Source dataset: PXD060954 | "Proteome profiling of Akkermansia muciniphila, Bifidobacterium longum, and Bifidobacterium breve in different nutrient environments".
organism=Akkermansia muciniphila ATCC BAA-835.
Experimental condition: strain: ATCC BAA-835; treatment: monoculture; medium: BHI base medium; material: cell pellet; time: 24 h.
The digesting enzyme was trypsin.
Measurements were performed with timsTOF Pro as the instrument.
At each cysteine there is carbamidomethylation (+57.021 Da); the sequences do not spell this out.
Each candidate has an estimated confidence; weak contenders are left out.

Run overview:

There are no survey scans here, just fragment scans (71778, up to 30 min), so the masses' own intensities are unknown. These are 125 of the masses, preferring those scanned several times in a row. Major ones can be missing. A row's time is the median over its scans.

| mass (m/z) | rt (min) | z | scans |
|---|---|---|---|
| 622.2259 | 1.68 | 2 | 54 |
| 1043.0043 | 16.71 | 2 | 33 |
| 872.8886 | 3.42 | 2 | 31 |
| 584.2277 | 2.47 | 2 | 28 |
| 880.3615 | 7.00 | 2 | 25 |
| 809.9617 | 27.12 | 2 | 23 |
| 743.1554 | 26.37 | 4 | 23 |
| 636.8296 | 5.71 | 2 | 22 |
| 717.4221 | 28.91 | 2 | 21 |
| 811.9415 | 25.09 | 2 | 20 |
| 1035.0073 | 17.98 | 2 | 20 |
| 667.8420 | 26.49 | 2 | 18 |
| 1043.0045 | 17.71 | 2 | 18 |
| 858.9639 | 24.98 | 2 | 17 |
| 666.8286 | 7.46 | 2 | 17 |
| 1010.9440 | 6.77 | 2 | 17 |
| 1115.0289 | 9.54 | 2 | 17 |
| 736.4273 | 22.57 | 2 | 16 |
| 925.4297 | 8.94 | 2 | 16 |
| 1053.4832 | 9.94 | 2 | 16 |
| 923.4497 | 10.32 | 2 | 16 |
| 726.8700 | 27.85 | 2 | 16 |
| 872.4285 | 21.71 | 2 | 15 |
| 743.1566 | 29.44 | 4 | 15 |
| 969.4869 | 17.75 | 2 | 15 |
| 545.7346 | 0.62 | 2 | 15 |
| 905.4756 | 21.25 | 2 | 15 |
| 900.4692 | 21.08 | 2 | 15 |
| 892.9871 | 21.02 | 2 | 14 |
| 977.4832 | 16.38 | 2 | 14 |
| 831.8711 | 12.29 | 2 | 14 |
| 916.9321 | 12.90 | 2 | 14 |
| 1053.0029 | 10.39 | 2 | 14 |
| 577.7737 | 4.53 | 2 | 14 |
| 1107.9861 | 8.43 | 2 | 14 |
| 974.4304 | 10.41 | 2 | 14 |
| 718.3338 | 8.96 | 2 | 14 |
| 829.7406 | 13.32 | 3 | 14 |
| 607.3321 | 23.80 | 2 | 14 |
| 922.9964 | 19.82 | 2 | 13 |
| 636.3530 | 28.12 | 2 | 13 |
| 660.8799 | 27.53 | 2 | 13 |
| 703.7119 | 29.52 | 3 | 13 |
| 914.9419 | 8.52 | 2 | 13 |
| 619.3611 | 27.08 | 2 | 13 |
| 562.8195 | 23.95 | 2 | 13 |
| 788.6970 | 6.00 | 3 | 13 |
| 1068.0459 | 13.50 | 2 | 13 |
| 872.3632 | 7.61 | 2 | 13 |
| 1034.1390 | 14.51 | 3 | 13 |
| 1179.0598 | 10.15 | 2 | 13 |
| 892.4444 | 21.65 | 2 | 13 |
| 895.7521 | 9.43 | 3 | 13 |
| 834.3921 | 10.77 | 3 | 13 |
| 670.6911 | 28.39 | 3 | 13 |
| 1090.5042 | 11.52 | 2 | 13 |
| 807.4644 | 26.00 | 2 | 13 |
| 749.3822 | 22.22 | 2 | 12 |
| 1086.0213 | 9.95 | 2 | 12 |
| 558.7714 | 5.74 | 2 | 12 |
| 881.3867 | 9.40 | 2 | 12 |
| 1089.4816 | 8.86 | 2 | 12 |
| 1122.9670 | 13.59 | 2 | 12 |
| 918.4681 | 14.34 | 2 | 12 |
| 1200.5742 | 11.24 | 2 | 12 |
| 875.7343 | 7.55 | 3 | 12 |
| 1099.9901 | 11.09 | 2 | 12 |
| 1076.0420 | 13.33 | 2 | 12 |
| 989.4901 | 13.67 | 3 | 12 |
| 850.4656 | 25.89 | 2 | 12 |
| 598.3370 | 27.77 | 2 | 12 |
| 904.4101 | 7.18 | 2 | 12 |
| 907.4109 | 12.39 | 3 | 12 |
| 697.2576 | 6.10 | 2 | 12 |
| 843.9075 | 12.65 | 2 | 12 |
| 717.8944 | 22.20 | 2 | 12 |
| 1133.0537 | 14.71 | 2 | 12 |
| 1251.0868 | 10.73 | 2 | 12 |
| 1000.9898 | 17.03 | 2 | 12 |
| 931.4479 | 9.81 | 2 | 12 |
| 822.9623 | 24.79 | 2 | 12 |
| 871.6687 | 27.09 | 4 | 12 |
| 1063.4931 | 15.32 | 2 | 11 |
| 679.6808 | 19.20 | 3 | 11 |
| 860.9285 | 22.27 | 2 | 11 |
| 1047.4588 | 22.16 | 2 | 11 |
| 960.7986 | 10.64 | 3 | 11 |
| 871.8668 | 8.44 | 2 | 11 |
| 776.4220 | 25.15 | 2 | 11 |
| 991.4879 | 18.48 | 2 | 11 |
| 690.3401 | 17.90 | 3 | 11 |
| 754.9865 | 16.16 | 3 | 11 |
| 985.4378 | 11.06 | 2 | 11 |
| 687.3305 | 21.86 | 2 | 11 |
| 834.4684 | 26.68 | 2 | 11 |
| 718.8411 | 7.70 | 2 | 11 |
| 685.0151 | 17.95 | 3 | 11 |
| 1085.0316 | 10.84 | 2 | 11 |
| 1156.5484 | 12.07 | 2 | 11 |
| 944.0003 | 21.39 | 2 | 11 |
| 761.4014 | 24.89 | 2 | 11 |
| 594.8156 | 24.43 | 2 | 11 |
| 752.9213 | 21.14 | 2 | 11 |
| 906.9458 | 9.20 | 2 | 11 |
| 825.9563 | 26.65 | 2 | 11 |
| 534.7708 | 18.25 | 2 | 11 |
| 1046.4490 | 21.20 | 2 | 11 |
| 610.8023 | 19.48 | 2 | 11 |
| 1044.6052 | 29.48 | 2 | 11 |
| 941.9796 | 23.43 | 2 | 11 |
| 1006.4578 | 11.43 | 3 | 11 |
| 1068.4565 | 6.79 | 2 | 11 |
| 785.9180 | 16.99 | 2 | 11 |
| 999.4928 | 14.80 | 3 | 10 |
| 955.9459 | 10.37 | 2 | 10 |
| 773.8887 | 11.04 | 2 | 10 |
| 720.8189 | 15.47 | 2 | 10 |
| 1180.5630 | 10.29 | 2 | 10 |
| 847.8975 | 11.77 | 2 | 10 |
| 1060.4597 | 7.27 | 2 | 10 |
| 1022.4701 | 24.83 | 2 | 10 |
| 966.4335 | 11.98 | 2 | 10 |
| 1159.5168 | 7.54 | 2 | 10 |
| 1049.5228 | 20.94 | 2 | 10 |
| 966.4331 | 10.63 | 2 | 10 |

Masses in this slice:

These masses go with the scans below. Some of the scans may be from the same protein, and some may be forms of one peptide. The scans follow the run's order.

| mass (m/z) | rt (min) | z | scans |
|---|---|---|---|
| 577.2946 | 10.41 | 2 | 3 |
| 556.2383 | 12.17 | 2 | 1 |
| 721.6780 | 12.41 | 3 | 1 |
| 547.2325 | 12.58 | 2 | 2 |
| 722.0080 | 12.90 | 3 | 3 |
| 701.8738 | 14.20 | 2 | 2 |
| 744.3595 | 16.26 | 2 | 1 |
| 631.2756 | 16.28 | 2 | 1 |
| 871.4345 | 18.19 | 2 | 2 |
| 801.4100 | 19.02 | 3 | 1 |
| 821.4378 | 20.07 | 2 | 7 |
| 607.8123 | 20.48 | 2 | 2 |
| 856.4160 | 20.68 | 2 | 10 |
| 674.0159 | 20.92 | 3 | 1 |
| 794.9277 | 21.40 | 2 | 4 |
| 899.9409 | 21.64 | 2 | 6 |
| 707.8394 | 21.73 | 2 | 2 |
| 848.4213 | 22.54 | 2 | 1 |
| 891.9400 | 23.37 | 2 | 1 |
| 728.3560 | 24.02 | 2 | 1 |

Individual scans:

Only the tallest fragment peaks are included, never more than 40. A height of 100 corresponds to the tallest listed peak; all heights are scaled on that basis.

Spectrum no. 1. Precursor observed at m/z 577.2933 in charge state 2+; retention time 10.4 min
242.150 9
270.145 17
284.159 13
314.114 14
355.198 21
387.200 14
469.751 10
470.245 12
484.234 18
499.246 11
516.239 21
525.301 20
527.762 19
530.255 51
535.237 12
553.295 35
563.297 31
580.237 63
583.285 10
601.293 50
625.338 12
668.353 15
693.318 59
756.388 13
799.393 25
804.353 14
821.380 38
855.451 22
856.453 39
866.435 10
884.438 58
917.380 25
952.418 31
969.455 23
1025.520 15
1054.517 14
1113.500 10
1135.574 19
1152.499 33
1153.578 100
Peak identities:
y4 530.255
y5 693.318
precursor 1153.578
Peptide call: YIIAYSMHR
Est. probability: 50%
Lower-ranked matches: none close
From: ATP-grasp domain-containing protein (CXU09_06730, A0AAP8T9A8), if the peptide is right

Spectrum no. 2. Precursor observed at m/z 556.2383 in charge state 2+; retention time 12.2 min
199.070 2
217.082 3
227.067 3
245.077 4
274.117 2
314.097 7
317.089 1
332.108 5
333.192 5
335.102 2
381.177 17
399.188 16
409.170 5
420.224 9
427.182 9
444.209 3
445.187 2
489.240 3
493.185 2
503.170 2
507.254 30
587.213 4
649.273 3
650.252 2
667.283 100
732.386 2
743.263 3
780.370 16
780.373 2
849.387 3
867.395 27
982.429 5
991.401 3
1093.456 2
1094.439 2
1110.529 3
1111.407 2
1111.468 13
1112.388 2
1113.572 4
Peak identities:
a2 217.082
b2-H2O 227.067
b2 245.077
SW internal 274.117
b3-H2O 314.097
CSS-H2O internal 317.089
b3 332.108
y2 333.192
CSS internal 335.102
y3 420.224
b4-H2O 427.182
b4 445.187
y4-H2O 489.240
y4 507.254
b5-H2O 587.213
y5-H2O 649.273
y5-NH3 650.252
y5 667.283
y6 780.370
y7-H2O 849.387
y7 867.395
y8 982.429
precursor 1111.468
Peptide call: EDSICSSWK
Est. probability: 99%
Lower-ranked matches: none close
From: ATP-grasp domain-containing protein (CXU09_06730, A0AAP8T9A8)

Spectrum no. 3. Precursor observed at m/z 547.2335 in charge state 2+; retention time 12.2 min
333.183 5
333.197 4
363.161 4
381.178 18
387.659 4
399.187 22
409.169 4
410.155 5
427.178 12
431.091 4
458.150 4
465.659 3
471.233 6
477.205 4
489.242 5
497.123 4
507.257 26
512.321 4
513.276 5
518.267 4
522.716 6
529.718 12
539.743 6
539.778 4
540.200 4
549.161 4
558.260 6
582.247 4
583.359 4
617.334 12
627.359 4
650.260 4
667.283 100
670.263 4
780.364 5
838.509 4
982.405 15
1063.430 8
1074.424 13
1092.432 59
Peak identities:
y2 333.197
a4 399.187
b4-H2O 409.169
b4 427.178
y4-H2O 489.242
y4 507.257
y5-NH3 650.260
y5 667.283
y6 780.364
Peptide call: EDS[Dehydrated]ICSSWK
Est. probability: 40%
Lower-ranked matches: ED[Dehydrated]SICSSWK - 30%; E[Dehydrated]DSICSSWK - 20%
Too few site-determining ions to place the modification firmly.
From: ATP-grasp domain-containing protein (CXU09_06730, A0AAP8T9A8)

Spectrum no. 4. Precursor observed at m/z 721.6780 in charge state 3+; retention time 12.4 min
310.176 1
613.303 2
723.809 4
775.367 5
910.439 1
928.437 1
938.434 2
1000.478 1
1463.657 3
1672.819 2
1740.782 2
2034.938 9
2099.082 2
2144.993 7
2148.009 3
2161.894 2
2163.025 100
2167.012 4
Peak identities:
y2 310.176
y9^2 613.303
b8 775.367
a9 910.439
b9 938.434
y7 1000.478
b13 1463.657
b15 1740.782
y17 2034.938
precursor 2163.025
Peptide call: KPYTGNGGYPQYHYNIYK
Est. probability: 90%
Lower-ranked matches: none close
From: ATP-grasp domain-containing protein (CXU09_06730, A0AAP8T9A8)

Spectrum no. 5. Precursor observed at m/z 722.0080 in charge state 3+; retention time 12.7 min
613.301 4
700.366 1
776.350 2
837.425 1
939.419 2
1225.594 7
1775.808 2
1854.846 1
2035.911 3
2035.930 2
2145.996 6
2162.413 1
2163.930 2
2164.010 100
Compared with scan 4, the neutral mass is about 0.99 Da heavier. Shared peaks include that scan's y9^2. Shifted by that mass: scan 4's b8 to 776.350, b9 to 939.419, y17 to 2035.911.
Peak identities:
y9^2 613.301
y5 700.366
b8 776.350
y6 837.425
b9 939.419
y9 1225.594
y15 1775.808
b16 1854.846
y17 2035.911
precursor 2164.010
Peptide call: KPYTGN[Deamidated]GGYPQYHYNIYK
Est. probability: 80%
Lower-ranked matches: none close
From: ATP-grasp domain-containing protein (CXU09_06730, A0AAP8T9A8), if the peptide is right

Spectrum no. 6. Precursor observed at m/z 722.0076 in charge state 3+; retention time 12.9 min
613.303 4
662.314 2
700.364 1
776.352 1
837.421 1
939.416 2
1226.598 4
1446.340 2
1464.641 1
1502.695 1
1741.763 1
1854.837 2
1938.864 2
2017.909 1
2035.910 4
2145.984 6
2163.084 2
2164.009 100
Compared with scan 4, this peptide measures about 0.99 Da heavier. Shared peaks include that scan's y9^2. Shifted by that mass: scan 4's b8 to 776.352, b9 to 939.416, b13 to 1464.641, b15 to 1741.763, y17 to 2035.910.
Peak identities:
y9^2 613.303
b6 662.314
y5 700.364
b8 776.352
y6 837.421
b9 939.416
b13 1464.641
y12 1502.695
b15 1741.763
b16 1854.837
y16 1938.864
b17 2017.909
y17 2035.910
precursor 2164.009
Peptide call: KPYTGN[Deamidated]GGYPQYHYNIYK
Est. probability: 95%
Lower-ranked matches: none close
From: ATP-grasp domain-containing protein (CXU09_06730, A0AAP8T9A8)

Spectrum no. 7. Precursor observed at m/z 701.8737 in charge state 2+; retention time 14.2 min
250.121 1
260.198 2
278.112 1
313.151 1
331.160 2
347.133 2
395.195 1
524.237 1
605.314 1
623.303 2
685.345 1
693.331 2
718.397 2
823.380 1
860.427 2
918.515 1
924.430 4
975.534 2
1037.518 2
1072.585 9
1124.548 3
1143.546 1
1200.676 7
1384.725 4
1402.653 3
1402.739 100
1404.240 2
Peak identities:
y2 260.198
b3-H2O 313.151
b3 331.160
y5 605.314
b7 685.345
y6 718.397
y8 918.515
y9 975.534
y10 1072.585
b11 1143.546
y11 1200.676
precursor 1402.739
Peptide call: SDKPGSIITEDLK
Est. probability: 99%
Lower-ranked matches: none close
From: ATP-grasp domain-containing protein (CXU09_06730, A0AAP8T9A8)
Looks chimeric with: NYSITEAVETM[Oxidation]K, 2+, precursor 701.33. Ions: b2 278.112, y3 395.195, y4 524.237, y5 623.303, y7 823.380, y8 924.430, y9 1037.518, y10 1124.548

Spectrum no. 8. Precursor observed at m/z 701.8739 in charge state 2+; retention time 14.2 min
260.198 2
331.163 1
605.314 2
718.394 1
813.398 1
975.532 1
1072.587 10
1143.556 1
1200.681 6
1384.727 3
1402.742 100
Same precursor as scan 7 and at about the same time. The peaks in common include scan 7's b3, b11, y2, y5, y6, y9, y10 and y11.
Peak identities:
y2 260.198
b3 331.163
y5 605.314
y6 718.394
y9 975.532
y10 1072.587
b11 1143.556
y11 1200.681
precursor 1402.742
Peptide call: SDKPGSIITEDLK
Est. probability: 99%
Lower-ranked matches: none close
From: ATP-grasp domain-containing protein (CXU09_06730, A0AAP8T9A8)

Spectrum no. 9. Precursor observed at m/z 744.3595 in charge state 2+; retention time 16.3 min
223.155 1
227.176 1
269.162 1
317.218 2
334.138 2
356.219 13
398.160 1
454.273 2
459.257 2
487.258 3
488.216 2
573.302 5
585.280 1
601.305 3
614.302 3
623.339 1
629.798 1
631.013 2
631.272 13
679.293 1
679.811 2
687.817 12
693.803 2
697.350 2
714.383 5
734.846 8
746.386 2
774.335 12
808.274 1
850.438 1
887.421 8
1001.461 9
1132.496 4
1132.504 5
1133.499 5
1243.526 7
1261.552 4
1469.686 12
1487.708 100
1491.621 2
Peak identities:
b2 227.176
y3 317.218
b3 356.219
y4 454.273
b4 487.258
LEMN internal 488.216
a5 573.302
b5 601.305
y5 614.302
y10^2 631.272
y11^2 687.817
b6-NH3 697.350
b6 714.383
y6 774.335
y7 887.421
y8 1001.461
y9 1132.504
y9 M+1 1133.499
y10-H2O 1243.526
y10 1261.552
precursor 1487.708
Peptide call: ILEMNICCHLGK
Est. probability: 99%
Lower-ranked matches: none close
From: ATP-grasp domain-containing protein (CXU09_06730, A0AAP8T9A8)

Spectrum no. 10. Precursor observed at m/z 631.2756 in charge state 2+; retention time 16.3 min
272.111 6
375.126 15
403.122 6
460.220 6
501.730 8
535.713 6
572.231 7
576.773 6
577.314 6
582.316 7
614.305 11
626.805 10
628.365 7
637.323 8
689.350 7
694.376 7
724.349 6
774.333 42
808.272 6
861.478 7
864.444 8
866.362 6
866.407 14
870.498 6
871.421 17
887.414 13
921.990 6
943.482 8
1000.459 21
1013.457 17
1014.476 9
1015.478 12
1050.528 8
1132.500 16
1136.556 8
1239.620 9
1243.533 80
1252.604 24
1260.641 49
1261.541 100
Compared with scan 9, the neutral mass is about 226.17 Da lighter. Shared peaks include that scan's y5, y6, y7 and y9.
Peak identities:
b3 375.126
y5 614.305
y6 774.333
b6 808.272
y7 887.414
y9 1132.500
precursor 1261.541
Peptide call: EMNICCHLGK
Est. probability: 99%
Lower-ranked matches: none close
From: ATP-grasp domain-containing protein (CXU09_06730, A0AAP8T9A8)

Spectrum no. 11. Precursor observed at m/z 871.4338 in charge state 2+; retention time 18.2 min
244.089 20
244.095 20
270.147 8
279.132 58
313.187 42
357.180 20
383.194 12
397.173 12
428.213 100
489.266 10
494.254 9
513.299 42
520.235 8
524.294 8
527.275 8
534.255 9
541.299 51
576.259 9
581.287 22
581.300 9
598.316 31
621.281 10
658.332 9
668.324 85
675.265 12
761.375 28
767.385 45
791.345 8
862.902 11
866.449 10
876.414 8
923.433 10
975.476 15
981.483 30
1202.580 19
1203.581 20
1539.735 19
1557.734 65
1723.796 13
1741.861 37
Peak identities:
y2 279.132
b3 313.187
b4 428.213
y4 494.254
a5 513.299
b5 541.299
y5 581.287
b6 598.316
y6 668.324
b7 761.375
y7 767.385
precursor-NH3^2 862.902
y8 866.449
b8 876.414
b9 975.476
y9 981.483
y14-H2O 1539.735
y14 1557.734
precursor 1741.861
Peptide call: AIQDIGYDVVSSSKPY
Est. probability: 99%
Lower-ranked matches: none close
From: ATP-grasp domain-containing protein (CXU09_06730, A0AAP8T9A8)

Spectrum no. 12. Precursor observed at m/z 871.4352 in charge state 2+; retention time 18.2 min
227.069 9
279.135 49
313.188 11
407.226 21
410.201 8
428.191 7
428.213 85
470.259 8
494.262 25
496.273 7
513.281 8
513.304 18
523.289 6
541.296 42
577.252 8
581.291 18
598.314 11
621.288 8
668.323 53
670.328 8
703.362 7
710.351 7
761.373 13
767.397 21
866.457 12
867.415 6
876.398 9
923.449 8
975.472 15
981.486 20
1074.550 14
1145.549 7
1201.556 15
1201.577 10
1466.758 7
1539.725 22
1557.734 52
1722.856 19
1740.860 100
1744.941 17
Same precursor as scan 11 and at about the same time. The peaks in common include that scan's y2, y4, y5, y6, y7, y8, y9 and y14.
Peak identities:
y2 279.135
b3 313.188
y3 407.226
b4-H2O 410.201
b4 428.213
IQDI internal 470.259
y4 494.262
a5 513.304
b5-H2O 523.289
b5 541.296
y5 581.291
b6 598.314
y6 668.323
b7 761.373
y7 767.397
y8 866.457
b8 876.398
b9 975.472
y9 981.486
b10 1074.550
y11 1201.577
y14-H2O 1539.725
y14 1557.734
Peptide call: AIQDIGYDVVSSSKPY
Est. probability: 99%
Lower-ranked matches: none close
From: ATP-grasp domain-containing protein (CXU09_06730, A0AAP8T9A8)

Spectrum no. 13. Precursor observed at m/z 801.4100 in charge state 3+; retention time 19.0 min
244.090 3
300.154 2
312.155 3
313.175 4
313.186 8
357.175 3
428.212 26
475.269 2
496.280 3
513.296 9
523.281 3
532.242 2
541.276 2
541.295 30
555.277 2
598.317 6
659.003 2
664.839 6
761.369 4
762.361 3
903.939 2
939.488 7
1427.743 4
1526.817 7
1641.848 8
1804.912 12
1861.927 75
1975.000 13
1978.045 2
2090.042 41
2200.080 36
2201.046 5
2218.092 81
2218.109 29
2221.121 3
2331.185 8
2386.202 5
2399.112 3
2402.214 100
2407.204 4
Compared with scan 12, the neutral mass is about 660.35 Da heavier. Recurring here: that scan's b3, b4, b5, b6 and b7. Shifted by that mass: that scan's y2 to 939.488 (y8 here), y7 to 1427.743 (y13 here), y8 to 1526.817 (y14 here), y9 to 1641.848 (y15 here), y11 to 1861.927 (y17 here).
Peak identities:
QD internal 244.090
b3 313.186
IQD internal 357.175
b4 428.212
b5-H2O 523.281
b5 541.295
b6 598.317
y12^2 664.839
b7 761.369
y8 939.488
y13 1427.743
y14 1526.817
y15 1641.848
y16 1804.912
y17 1861.927
y18 1975.000
y19 2090.042
y20-H2O 2200.080
y20-NH3 2201.046
y20 2218.109
y21 2331.185
precursor 2402.214
Peptide call: AIQDIGYDVVSSSKPYSVQFAK
Est. probability: 99%
Lower-ranked matches: none close
From: ATP-grasp domain-containing protein (CXU09_06730, A0AAP8T9A8)

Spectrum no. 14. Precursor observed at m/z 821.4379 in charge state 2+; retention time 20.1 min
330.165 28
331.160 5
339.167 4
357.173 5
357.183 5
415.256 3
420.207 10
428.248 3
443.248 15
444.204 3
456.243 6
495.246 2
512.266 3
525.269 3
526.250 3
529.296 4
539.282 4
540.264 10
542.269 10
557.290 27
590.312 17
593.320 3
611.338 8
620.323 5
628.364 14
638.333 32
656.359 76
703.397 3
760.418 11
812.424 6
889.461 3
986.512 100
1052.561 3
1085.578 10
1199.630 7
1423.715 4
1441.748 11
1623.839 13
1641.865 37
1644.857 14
Peak identities:
b3 330.165
ELN-H2O internal 339.167
ELN internal 357.173
a4 415.256
y4 420.207
b4 443.248
ELNV internal 456.243
a5 529.296
b5-H2O 539.282
b5-NH3 540.264
b5 557.290
y6 590.312
a6 628.364
b6 656.359
y7 703.397
y8 760.418
precursor-H2O^2 812.424
y9 889.461
y10 986.512
b10 1052.561
y11 1085.578
y12 1199.630
y14 1441.748
precursor 1641.865
Peptide call: SLELNVPEGIGLSGEK
Est. probability: 99%
Lower-ranked matches: none close
From: ATP-grasp domain-containing protein (CXU09_06730, A0AAP8T9A8)

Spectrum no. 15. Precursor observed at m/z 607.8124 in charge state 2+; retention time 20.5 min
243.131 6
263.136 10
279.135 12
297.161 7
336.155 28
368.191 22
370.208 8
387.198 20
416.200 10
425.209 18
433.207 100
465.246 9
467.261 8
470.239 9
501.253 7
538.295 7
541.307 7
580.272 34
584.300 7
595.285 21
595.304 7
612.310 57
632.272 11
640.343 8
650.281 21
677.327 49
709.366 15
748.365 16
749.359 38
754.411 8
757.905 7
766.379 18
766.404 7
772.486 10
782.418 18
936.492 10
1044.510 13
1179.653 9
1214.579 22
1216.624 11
Peak identities:
y2 279.135
y3 336.155
PAQA internal 368.191
y4 433.207
PAQAP internal 465.246
b5 467.261
b6 538.295
y5 580.272
PAQAPF internal 612.310
y6 677.327
y7 748.365
b8 782.418
b10 936.492
y10 1044.510
Peptide call: GIPAQAPFPGPY
Est. probability: 99%
Lower-ranked matches: none close
From: ATP-grasp domain-containing protein (CXU09_06730, A0AAP8T9A8)

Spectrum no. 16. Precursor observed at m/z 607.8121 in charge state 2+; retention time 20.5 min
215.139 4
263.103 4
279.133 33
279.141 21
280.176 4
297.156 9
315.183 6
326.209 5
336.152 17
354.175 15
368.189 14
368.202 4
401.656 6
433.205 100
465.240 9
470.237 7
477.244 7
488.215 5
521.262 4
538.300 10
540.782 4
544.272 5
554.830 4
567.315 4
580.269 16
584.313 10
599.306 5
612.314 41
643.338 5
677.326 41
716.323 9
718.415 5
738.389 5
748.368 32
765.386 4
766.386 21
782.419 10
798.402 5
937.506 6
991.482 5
Same precursor as scan 15 and at about the same time. The peaks in common include scan 15's b6, b8, y2, y3, y4, y5, y6 and y7.
Peak identities:
y2 279.133
PAQ internal 297.156
y3 336.152
PAQA internal 368.189
y4 433.205
PAQAP internal 465.240
b6-NH3 521.262
b6 538.300
y5 580.269
precursor-NH3^2 599.306
PAQAPF internal 612.314
y6 677.326
y7 748.368
b8-NH3 765.386
b8 782.419
Peptide call: GIPAQAPFPGPY
Est. probability: 99%
Lower-ranked matches: none close
From: ATP-grasp domain-containing protein (CXU09_06730, A0AAP8T9A8)

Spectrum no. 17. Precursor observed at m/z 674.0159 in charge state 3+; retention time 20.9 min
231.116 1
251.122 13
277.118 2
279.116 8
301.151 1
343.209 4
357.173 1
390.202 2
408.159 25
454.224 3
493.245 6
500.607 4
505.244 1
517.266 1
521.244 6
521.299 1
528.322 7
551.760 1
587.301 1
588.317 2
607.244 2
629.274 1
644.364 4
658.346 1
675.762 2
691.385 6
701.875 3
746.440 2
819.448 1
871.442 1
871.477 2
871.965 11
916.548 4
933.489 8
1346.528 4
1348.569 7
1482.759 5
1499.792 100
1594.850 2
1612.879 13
Peak identities:
a2 251.122
FE internal 277.118
b2 279.116
y3 343.209
FEI internal 390.202
b3 408.159
a4 493.245
b4 521.244
y5 528.322
y11^2 644.364
y6 691.385
y12^2 701.875
y7 819.448
y8 933.489
y13-NH3 1482.759
y13 1499.792
y14 1612.879
Peptide call: MFEIPDIQLNQYGKPAR
Est. probability: 99%
Lower-ranked matches: none close
From: ATP-grasp domain-containing protein (CXU09_06730, A0AAP8T9A8)

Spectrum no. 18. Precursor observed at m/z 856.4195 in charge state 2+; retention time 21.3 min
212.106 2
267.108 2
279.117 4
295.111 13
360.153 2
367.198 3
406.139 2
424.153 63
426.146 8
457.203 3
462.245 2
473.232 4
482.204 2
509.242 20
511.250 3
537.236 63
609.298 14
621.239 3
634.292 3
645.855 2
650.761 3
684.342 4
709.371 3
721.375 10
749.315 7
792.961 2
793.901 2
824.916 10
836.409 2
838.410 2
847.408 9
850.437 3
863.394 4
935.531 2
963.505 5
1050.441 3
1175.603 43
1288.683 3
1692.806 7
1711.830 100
Peak identities:
b2 295.111
b3-CH4SO 360.153
y3 367.198
b3-H2O 406.139
b3 424.153
a4 509.242
b4 537.236
y5 609.298
b5 634.292
y12^2 709.371
b6 749.315
precursor-H2O^2 847.408
y7 850.437
y10 1175.603
y11 1288.683
precursor 1711.830
Peptide call: M[Oxidation]FEIPDIQLNQYGK
Est. probability: 99%
Lower-ranked matches: none close
From: ATP-grasp domain-containing protein (CXU09_06730, A0AAP8T9A8)

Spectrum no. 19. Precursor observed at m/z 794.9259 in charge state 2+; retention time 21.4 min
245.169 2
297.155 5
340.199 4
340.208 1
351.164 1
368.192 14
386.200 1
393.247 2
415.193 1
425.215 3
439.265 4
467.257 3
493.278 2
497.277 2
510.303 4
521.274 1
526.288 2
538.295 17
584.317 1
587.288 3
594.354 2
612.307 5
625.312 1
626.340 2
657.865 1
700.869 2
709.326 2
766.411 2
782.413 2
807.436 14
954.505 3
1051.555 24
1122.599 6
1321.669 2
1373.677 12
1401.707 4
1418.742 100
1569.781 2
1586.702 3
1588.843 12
Against scan 15, the neutral mass is about 374.23 Da heavier. Recurring here: that scan's b5, b6 and b8. Shifted by that mass: that scan's y4 to 807.436 (y7 here), y5 to 954.505 (y8 here), y6 to 1051.555 (y9 here), y7 to 1122.599 (y10 here), y10 to 1418.742 (y13 here).
Peak identities:
PAQ internal 297.155
PAQA internal 368.192
y3 393.247
PGPY internal 415.193
a5 439.265
b5 467.257
a6 510.303
b6-NH3 521.274
y9^2 526.288
b6 538.295
PAQAPF internal 612.307
y14^2 766.411
b8 782.413
y7 807.436
y8 954.505
y9 1051.555
y10 1122.599
y12 1321.669
y13-NH3 1401.707
y13 1418.742
precursor 1588.843
Peptide call: GIPAQAPFPGPYFVK
Est. probability: 99%
Lower-ranked matches: none close
From: ATP-grasp domain-containing protein (CXU09_06730, A0AAP8T9A8)

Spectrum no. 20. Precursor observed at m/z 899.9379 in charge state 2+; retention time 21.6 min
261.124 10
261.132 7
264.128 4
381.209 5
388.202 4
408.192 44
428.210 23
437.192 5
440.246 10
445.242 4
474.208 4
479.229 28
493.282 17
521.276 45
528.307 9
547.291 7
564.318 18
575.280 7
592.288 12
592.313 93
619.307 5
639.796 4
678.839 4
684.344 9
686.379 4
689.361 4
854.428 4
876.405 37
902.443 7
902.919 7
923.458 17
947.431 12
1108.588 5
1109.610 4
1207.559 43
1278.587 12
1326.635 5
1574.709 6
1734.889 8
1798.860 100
Peak identities:
b2 261.124
y3 381.209
b3 408.192
LAPY internal 445.242
M[Oxidation]FLA internal 479.229
a4 493.282
b4 521.276
a5 564.318
y5-H2O 575.280
b5 592.313
y12^2 639.796
b6 689.361
y8 876.405
b8 923.458
y9 947.431
y11 1207.559
y12 1278.587
precursor 1798.860
Peptide call: IM[Oxidation]FLAPYAPDAPDFSK
Est. probability: 80%
Lower-ranked matches: IMYLAPYAPDAPDFSK - 15%
More than one peptide fits the precursor and some of the fragments.
From: ATP-grasp domain-containing protein (CXU09_06730, A0AAP8T9A8), if the peptide is right

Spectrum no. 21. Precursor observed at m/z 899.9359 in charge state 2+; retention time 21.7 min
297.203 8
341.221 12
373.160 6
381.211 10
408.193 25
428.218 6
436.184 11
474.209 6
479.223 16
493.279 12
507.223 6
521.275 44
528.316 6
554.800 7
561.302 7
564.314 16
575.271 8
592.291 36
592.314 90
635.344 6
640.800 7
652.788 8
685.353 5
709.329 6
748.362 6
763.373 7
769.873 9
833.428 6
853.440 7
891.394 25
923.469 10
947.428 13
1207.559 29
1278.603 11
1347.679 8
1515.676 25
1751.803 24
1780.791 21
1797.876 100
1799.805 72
Peak identities:
y3 381.211
b3 408.193
a4 493.279
b4 521.275
b5 592.314
b8 923.469
y11 1207.559
y12 1278.603
Peptide call: IMYLAPYAPDAPDFSK
Est. probability: 75%
Lower-ranked matches: IM[Oxidation]FLAPYAPDAPDFSK - 5%
More than one peptide fits the precursor and some of the fragments.

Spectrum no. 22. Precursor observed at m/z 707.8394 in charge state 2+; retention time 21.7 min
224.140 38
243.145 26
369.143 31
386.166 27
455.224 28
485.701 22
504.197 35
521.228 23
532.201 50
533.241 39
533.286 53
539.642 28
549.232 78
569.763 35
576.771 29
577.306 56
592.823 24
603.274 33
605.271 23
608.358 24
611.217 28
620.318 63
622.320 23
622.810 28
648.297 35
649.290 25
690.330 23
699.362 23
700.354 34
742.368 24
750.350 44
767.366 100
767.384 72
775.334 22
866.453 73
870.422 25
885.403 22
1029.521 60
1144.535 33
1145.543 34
Peak identities:
a3 243.145
b4-NH3 369.143
b4 386.166
b5-NH3 532.201
y4 533.286
b5 549.232
y5 620.318
b6 648.297
y6-NH3 750.350
y6 767.384
y7 866.453
y8 1029.521
y9 1144.535
y9 M+1 1145.543
Peptide call: GNVDYVFSLMNR
Est. probability: 99%
Lower-ranked matches: none close
From: ATP-grasp domain-containing protein (CXU09_06730, A0AAP8T9A8)

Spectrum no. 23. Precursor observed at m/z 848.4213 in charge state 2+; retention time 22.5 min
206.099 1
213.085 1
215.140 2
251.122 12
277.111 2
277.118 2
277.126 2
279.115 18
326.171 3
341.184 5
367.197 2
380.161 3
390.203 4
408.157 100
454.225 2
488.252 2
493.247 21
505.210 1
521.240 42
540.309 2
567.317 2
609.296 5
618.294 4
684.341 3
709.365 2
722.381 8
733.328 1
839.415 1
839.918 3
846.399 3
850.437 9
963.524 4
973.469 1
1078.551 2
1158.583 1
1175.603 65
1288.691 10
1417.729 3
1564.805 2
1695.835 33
Compared with scan 18, this peptide measures about 16.00 Da lighter. The peaks in common include that scan's y3, y5, y7, y10, y11 and y12^2. Moved by the same mass: that scan's b2 to 279.115, b3 to 408.157, b4 to 521.240, b5 to 618.294, b6 to 733.328.
Peak identities:
PD internal 213.085
a2 251.122
FE internal 277.118
b2 279.115
IPD internal 326.171
y3 367.197
a3 380.161
FEI internal 390.203
b3 408.157
PDIQ internal 454.225
a4 493.247
b4 521.240
y5 609.296
b5 618.294
y12^2 709.365
y6 722.381
b6 733.328
precursor-H2O^2 839.415
precursor-NH3^2 839.918
b7 846.399
y7 850.437
y8 963.524
y9 1078.551
y10-NH3 1158.583
y10 1175.603
y11 1288.691
y12 1417.729
y13 1564.805
precursor 1695.835
Peptide call: MFEIPDIQLNQYGK
Est. probability: 99%
Lower-ranked matches: none close
From: ATP-grasp domain-containing protein (CXU09_06730, A0AAP8T9A8)

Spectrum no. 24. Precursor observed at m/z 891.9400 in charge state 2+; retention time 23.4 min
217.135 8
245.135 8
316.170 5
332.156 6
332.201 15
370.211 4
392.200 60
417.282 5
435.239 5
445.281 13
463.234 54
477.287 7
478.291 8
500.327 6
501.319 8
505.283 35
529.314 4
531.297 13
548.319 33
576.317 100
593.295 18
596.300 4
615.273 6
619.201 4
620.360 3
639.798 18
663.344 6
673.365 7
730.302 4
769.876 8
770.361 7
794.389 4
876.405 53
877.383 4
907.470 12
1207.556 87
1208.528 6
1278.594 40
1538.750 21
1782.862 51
Peak identities:
a2 217.135
b2 245.135
APY internal 332.156
b3 392.200
MFLA internal 463.234
a4 477.287
b4 505.283
b5 576.317
y5 593.295
PYAPDA internal 615.273
y12^2 639.798
b6 673.365
y14^2 769.876
y8 876.405
b8 907.470
y11 1207.556
y12 1278.594
y14 1538.750
precursor 1782.862
Peptide call: IMFLAPYAPDAPDFSK
Est. probability: 90%
Lower-ranked matches: none close
From: ATP-grasp domain-containing protein (CXU09_06730, A0AAP8T9A8)

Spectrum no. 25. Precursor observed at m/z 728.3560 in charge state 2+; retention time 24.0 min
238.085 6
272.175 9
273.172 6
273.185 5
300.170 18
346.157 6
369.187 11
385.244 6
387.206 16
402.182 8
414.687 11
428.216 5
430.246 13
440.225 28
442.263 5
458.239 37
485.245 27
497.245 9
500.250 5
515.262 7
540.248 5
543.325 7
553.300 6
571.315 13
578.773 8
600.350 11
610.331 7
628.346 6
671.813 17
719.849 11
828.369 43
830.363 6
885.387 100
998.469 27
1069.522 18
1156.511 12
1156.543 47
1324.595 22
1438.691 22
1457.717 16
Peak identities:
a2 272.175
b2 300.170
b3-H2O 369.187
b3 387.206
y6^2 414.687
a4 430.246
b4-H2O 440.225
b4 458.239
y3 485.245
a5 543.325
b5 571.315
y10^2 578.773
a6 600.350
b6-H2O 610.331
b6 628.346
y11^2 671.813
precursor-NH3^2 719.849
y6 828.369
y7 885.387
y8 998.469
y9 1069.522
y10 1156.543
y11-H2O 1324.595
Peptide call: IWSALGPMDYFR
Est. probability: 99%
Lower-ranked matches: none close
From: ATP-grasp domain-containing protein (CXU09_06730, A0AAP8T9A8)

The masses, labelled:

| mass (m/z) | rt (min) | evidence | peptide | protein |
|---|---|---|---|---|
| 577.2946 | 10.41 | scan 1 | YIIAYSMHR (uncertain) | ATP-grasp domain-containing protein (A0AAP8T9A8), if the peptide is right |
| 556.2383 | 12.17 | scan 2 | EDSICSSWK | ATP-grasp domain-containing protein (A0AAP8T9A8) |
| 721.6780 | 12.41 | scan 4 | KPYTGNGGYPQYHYNIYK | ATP-grasp domain-containing protein (A0AAP8T9A8) |
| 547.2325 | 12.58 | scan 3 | EDS[Dehydrated]ICSSWK (site uncertain) | ATP-grasp domain-containing protein (A0AAP8T9A8) |
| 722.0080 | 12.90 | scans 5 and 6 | KPYTGN[Deamidated]GGYPQYHYNIYK | ATP-grasp domain-containing protein (A0AAP8T9A8) |
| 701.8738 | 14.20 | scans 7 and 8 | SDKPGSIITEDLK | ATP-grasp domain-containing protein (A0AAP8T9A8) |
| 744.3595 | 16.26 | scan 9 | ILEMNICCHLGK | ATP-grasp domain-containing protein (A0AAP8T9A8) |
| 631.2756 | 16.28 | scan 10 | EMNICCHLGK | ATP-grasp domain-containing protein (A0AAP8T9A8) |
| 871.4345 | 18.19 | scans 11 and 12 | AIQDIGYDVVSSSKPY | ATP-grasp domain-containing protein (A0AAP8T9A8) |
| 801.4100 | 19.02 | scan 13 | AIQDIGYDVVSSSKPYSVQFAK | ATP-grasp domain-containing protein (A0AAP8T9A8) |
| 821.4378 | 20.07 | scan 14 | SLELNVPEGIGLSGEK | ATP-grasp domain-containing protein (A0AAP8T9A8) |
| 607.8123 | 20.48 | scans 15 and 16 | GIPAQAPFPGPY | ATP-grasp domain-containing protein (A0AAP8T9A8) |
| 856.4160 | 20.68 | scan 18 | M[Oxidation]FEIPDIQLNQYGK | ATP-grasp domain-containing protein (A0AAP8T9A8) |
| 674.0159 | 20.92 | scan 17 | MFEIPDIQLNQYGKPAR | ATP-grasp domain-containing protein (A0AAP8T9A8) |
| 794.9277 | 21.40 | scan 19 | GIPAQAPFPGPYFVK | ATP-grasp domain-containing protein (A0AAP8T9A8) |
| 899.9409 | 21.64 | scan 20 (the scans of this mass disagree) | IM[Oxidation]FLAPYAPDAPDFSK (uncertain) | ATP-grasp domain-containing protein (A0AAP8T9A8), if the peptide is right |
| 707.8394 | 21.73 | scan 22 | GNVDYVFSLMNR | ATP-grasp domain-containing protein (A0AAP8T9A8) |
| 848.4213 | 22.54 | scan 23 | MFEIPDIQLNQYGK | ATP-grasp domain-containing protein (A0AAP8T9A8) |
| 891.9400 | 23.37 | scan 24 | IMFLAPYAPDAPDFSK | ATP-grasp domain-containing protein (A0AAP8T9A8) |
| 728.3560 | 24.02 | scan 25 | IWSALGPMDYFR | ATP-grasp domain-containing protein (A0AAP8T9A8) |

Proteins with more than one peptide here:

- Scans 2, 3, 4, 6, 7, 8, 9, 10, 11, 12, 13, 14, 15, 16, 17, 18, 19, 22, 23, 24 and 25: 15 peptides of ATP-grasp domain-containing protein (CXU09_06730, A0AAP8T9A8). These scans cover residues 1-85, 129-159, 171-179, 226-238, 264-275 and 289-300 of its 341 residues. Scans 1, 5 and 20 may belong here too.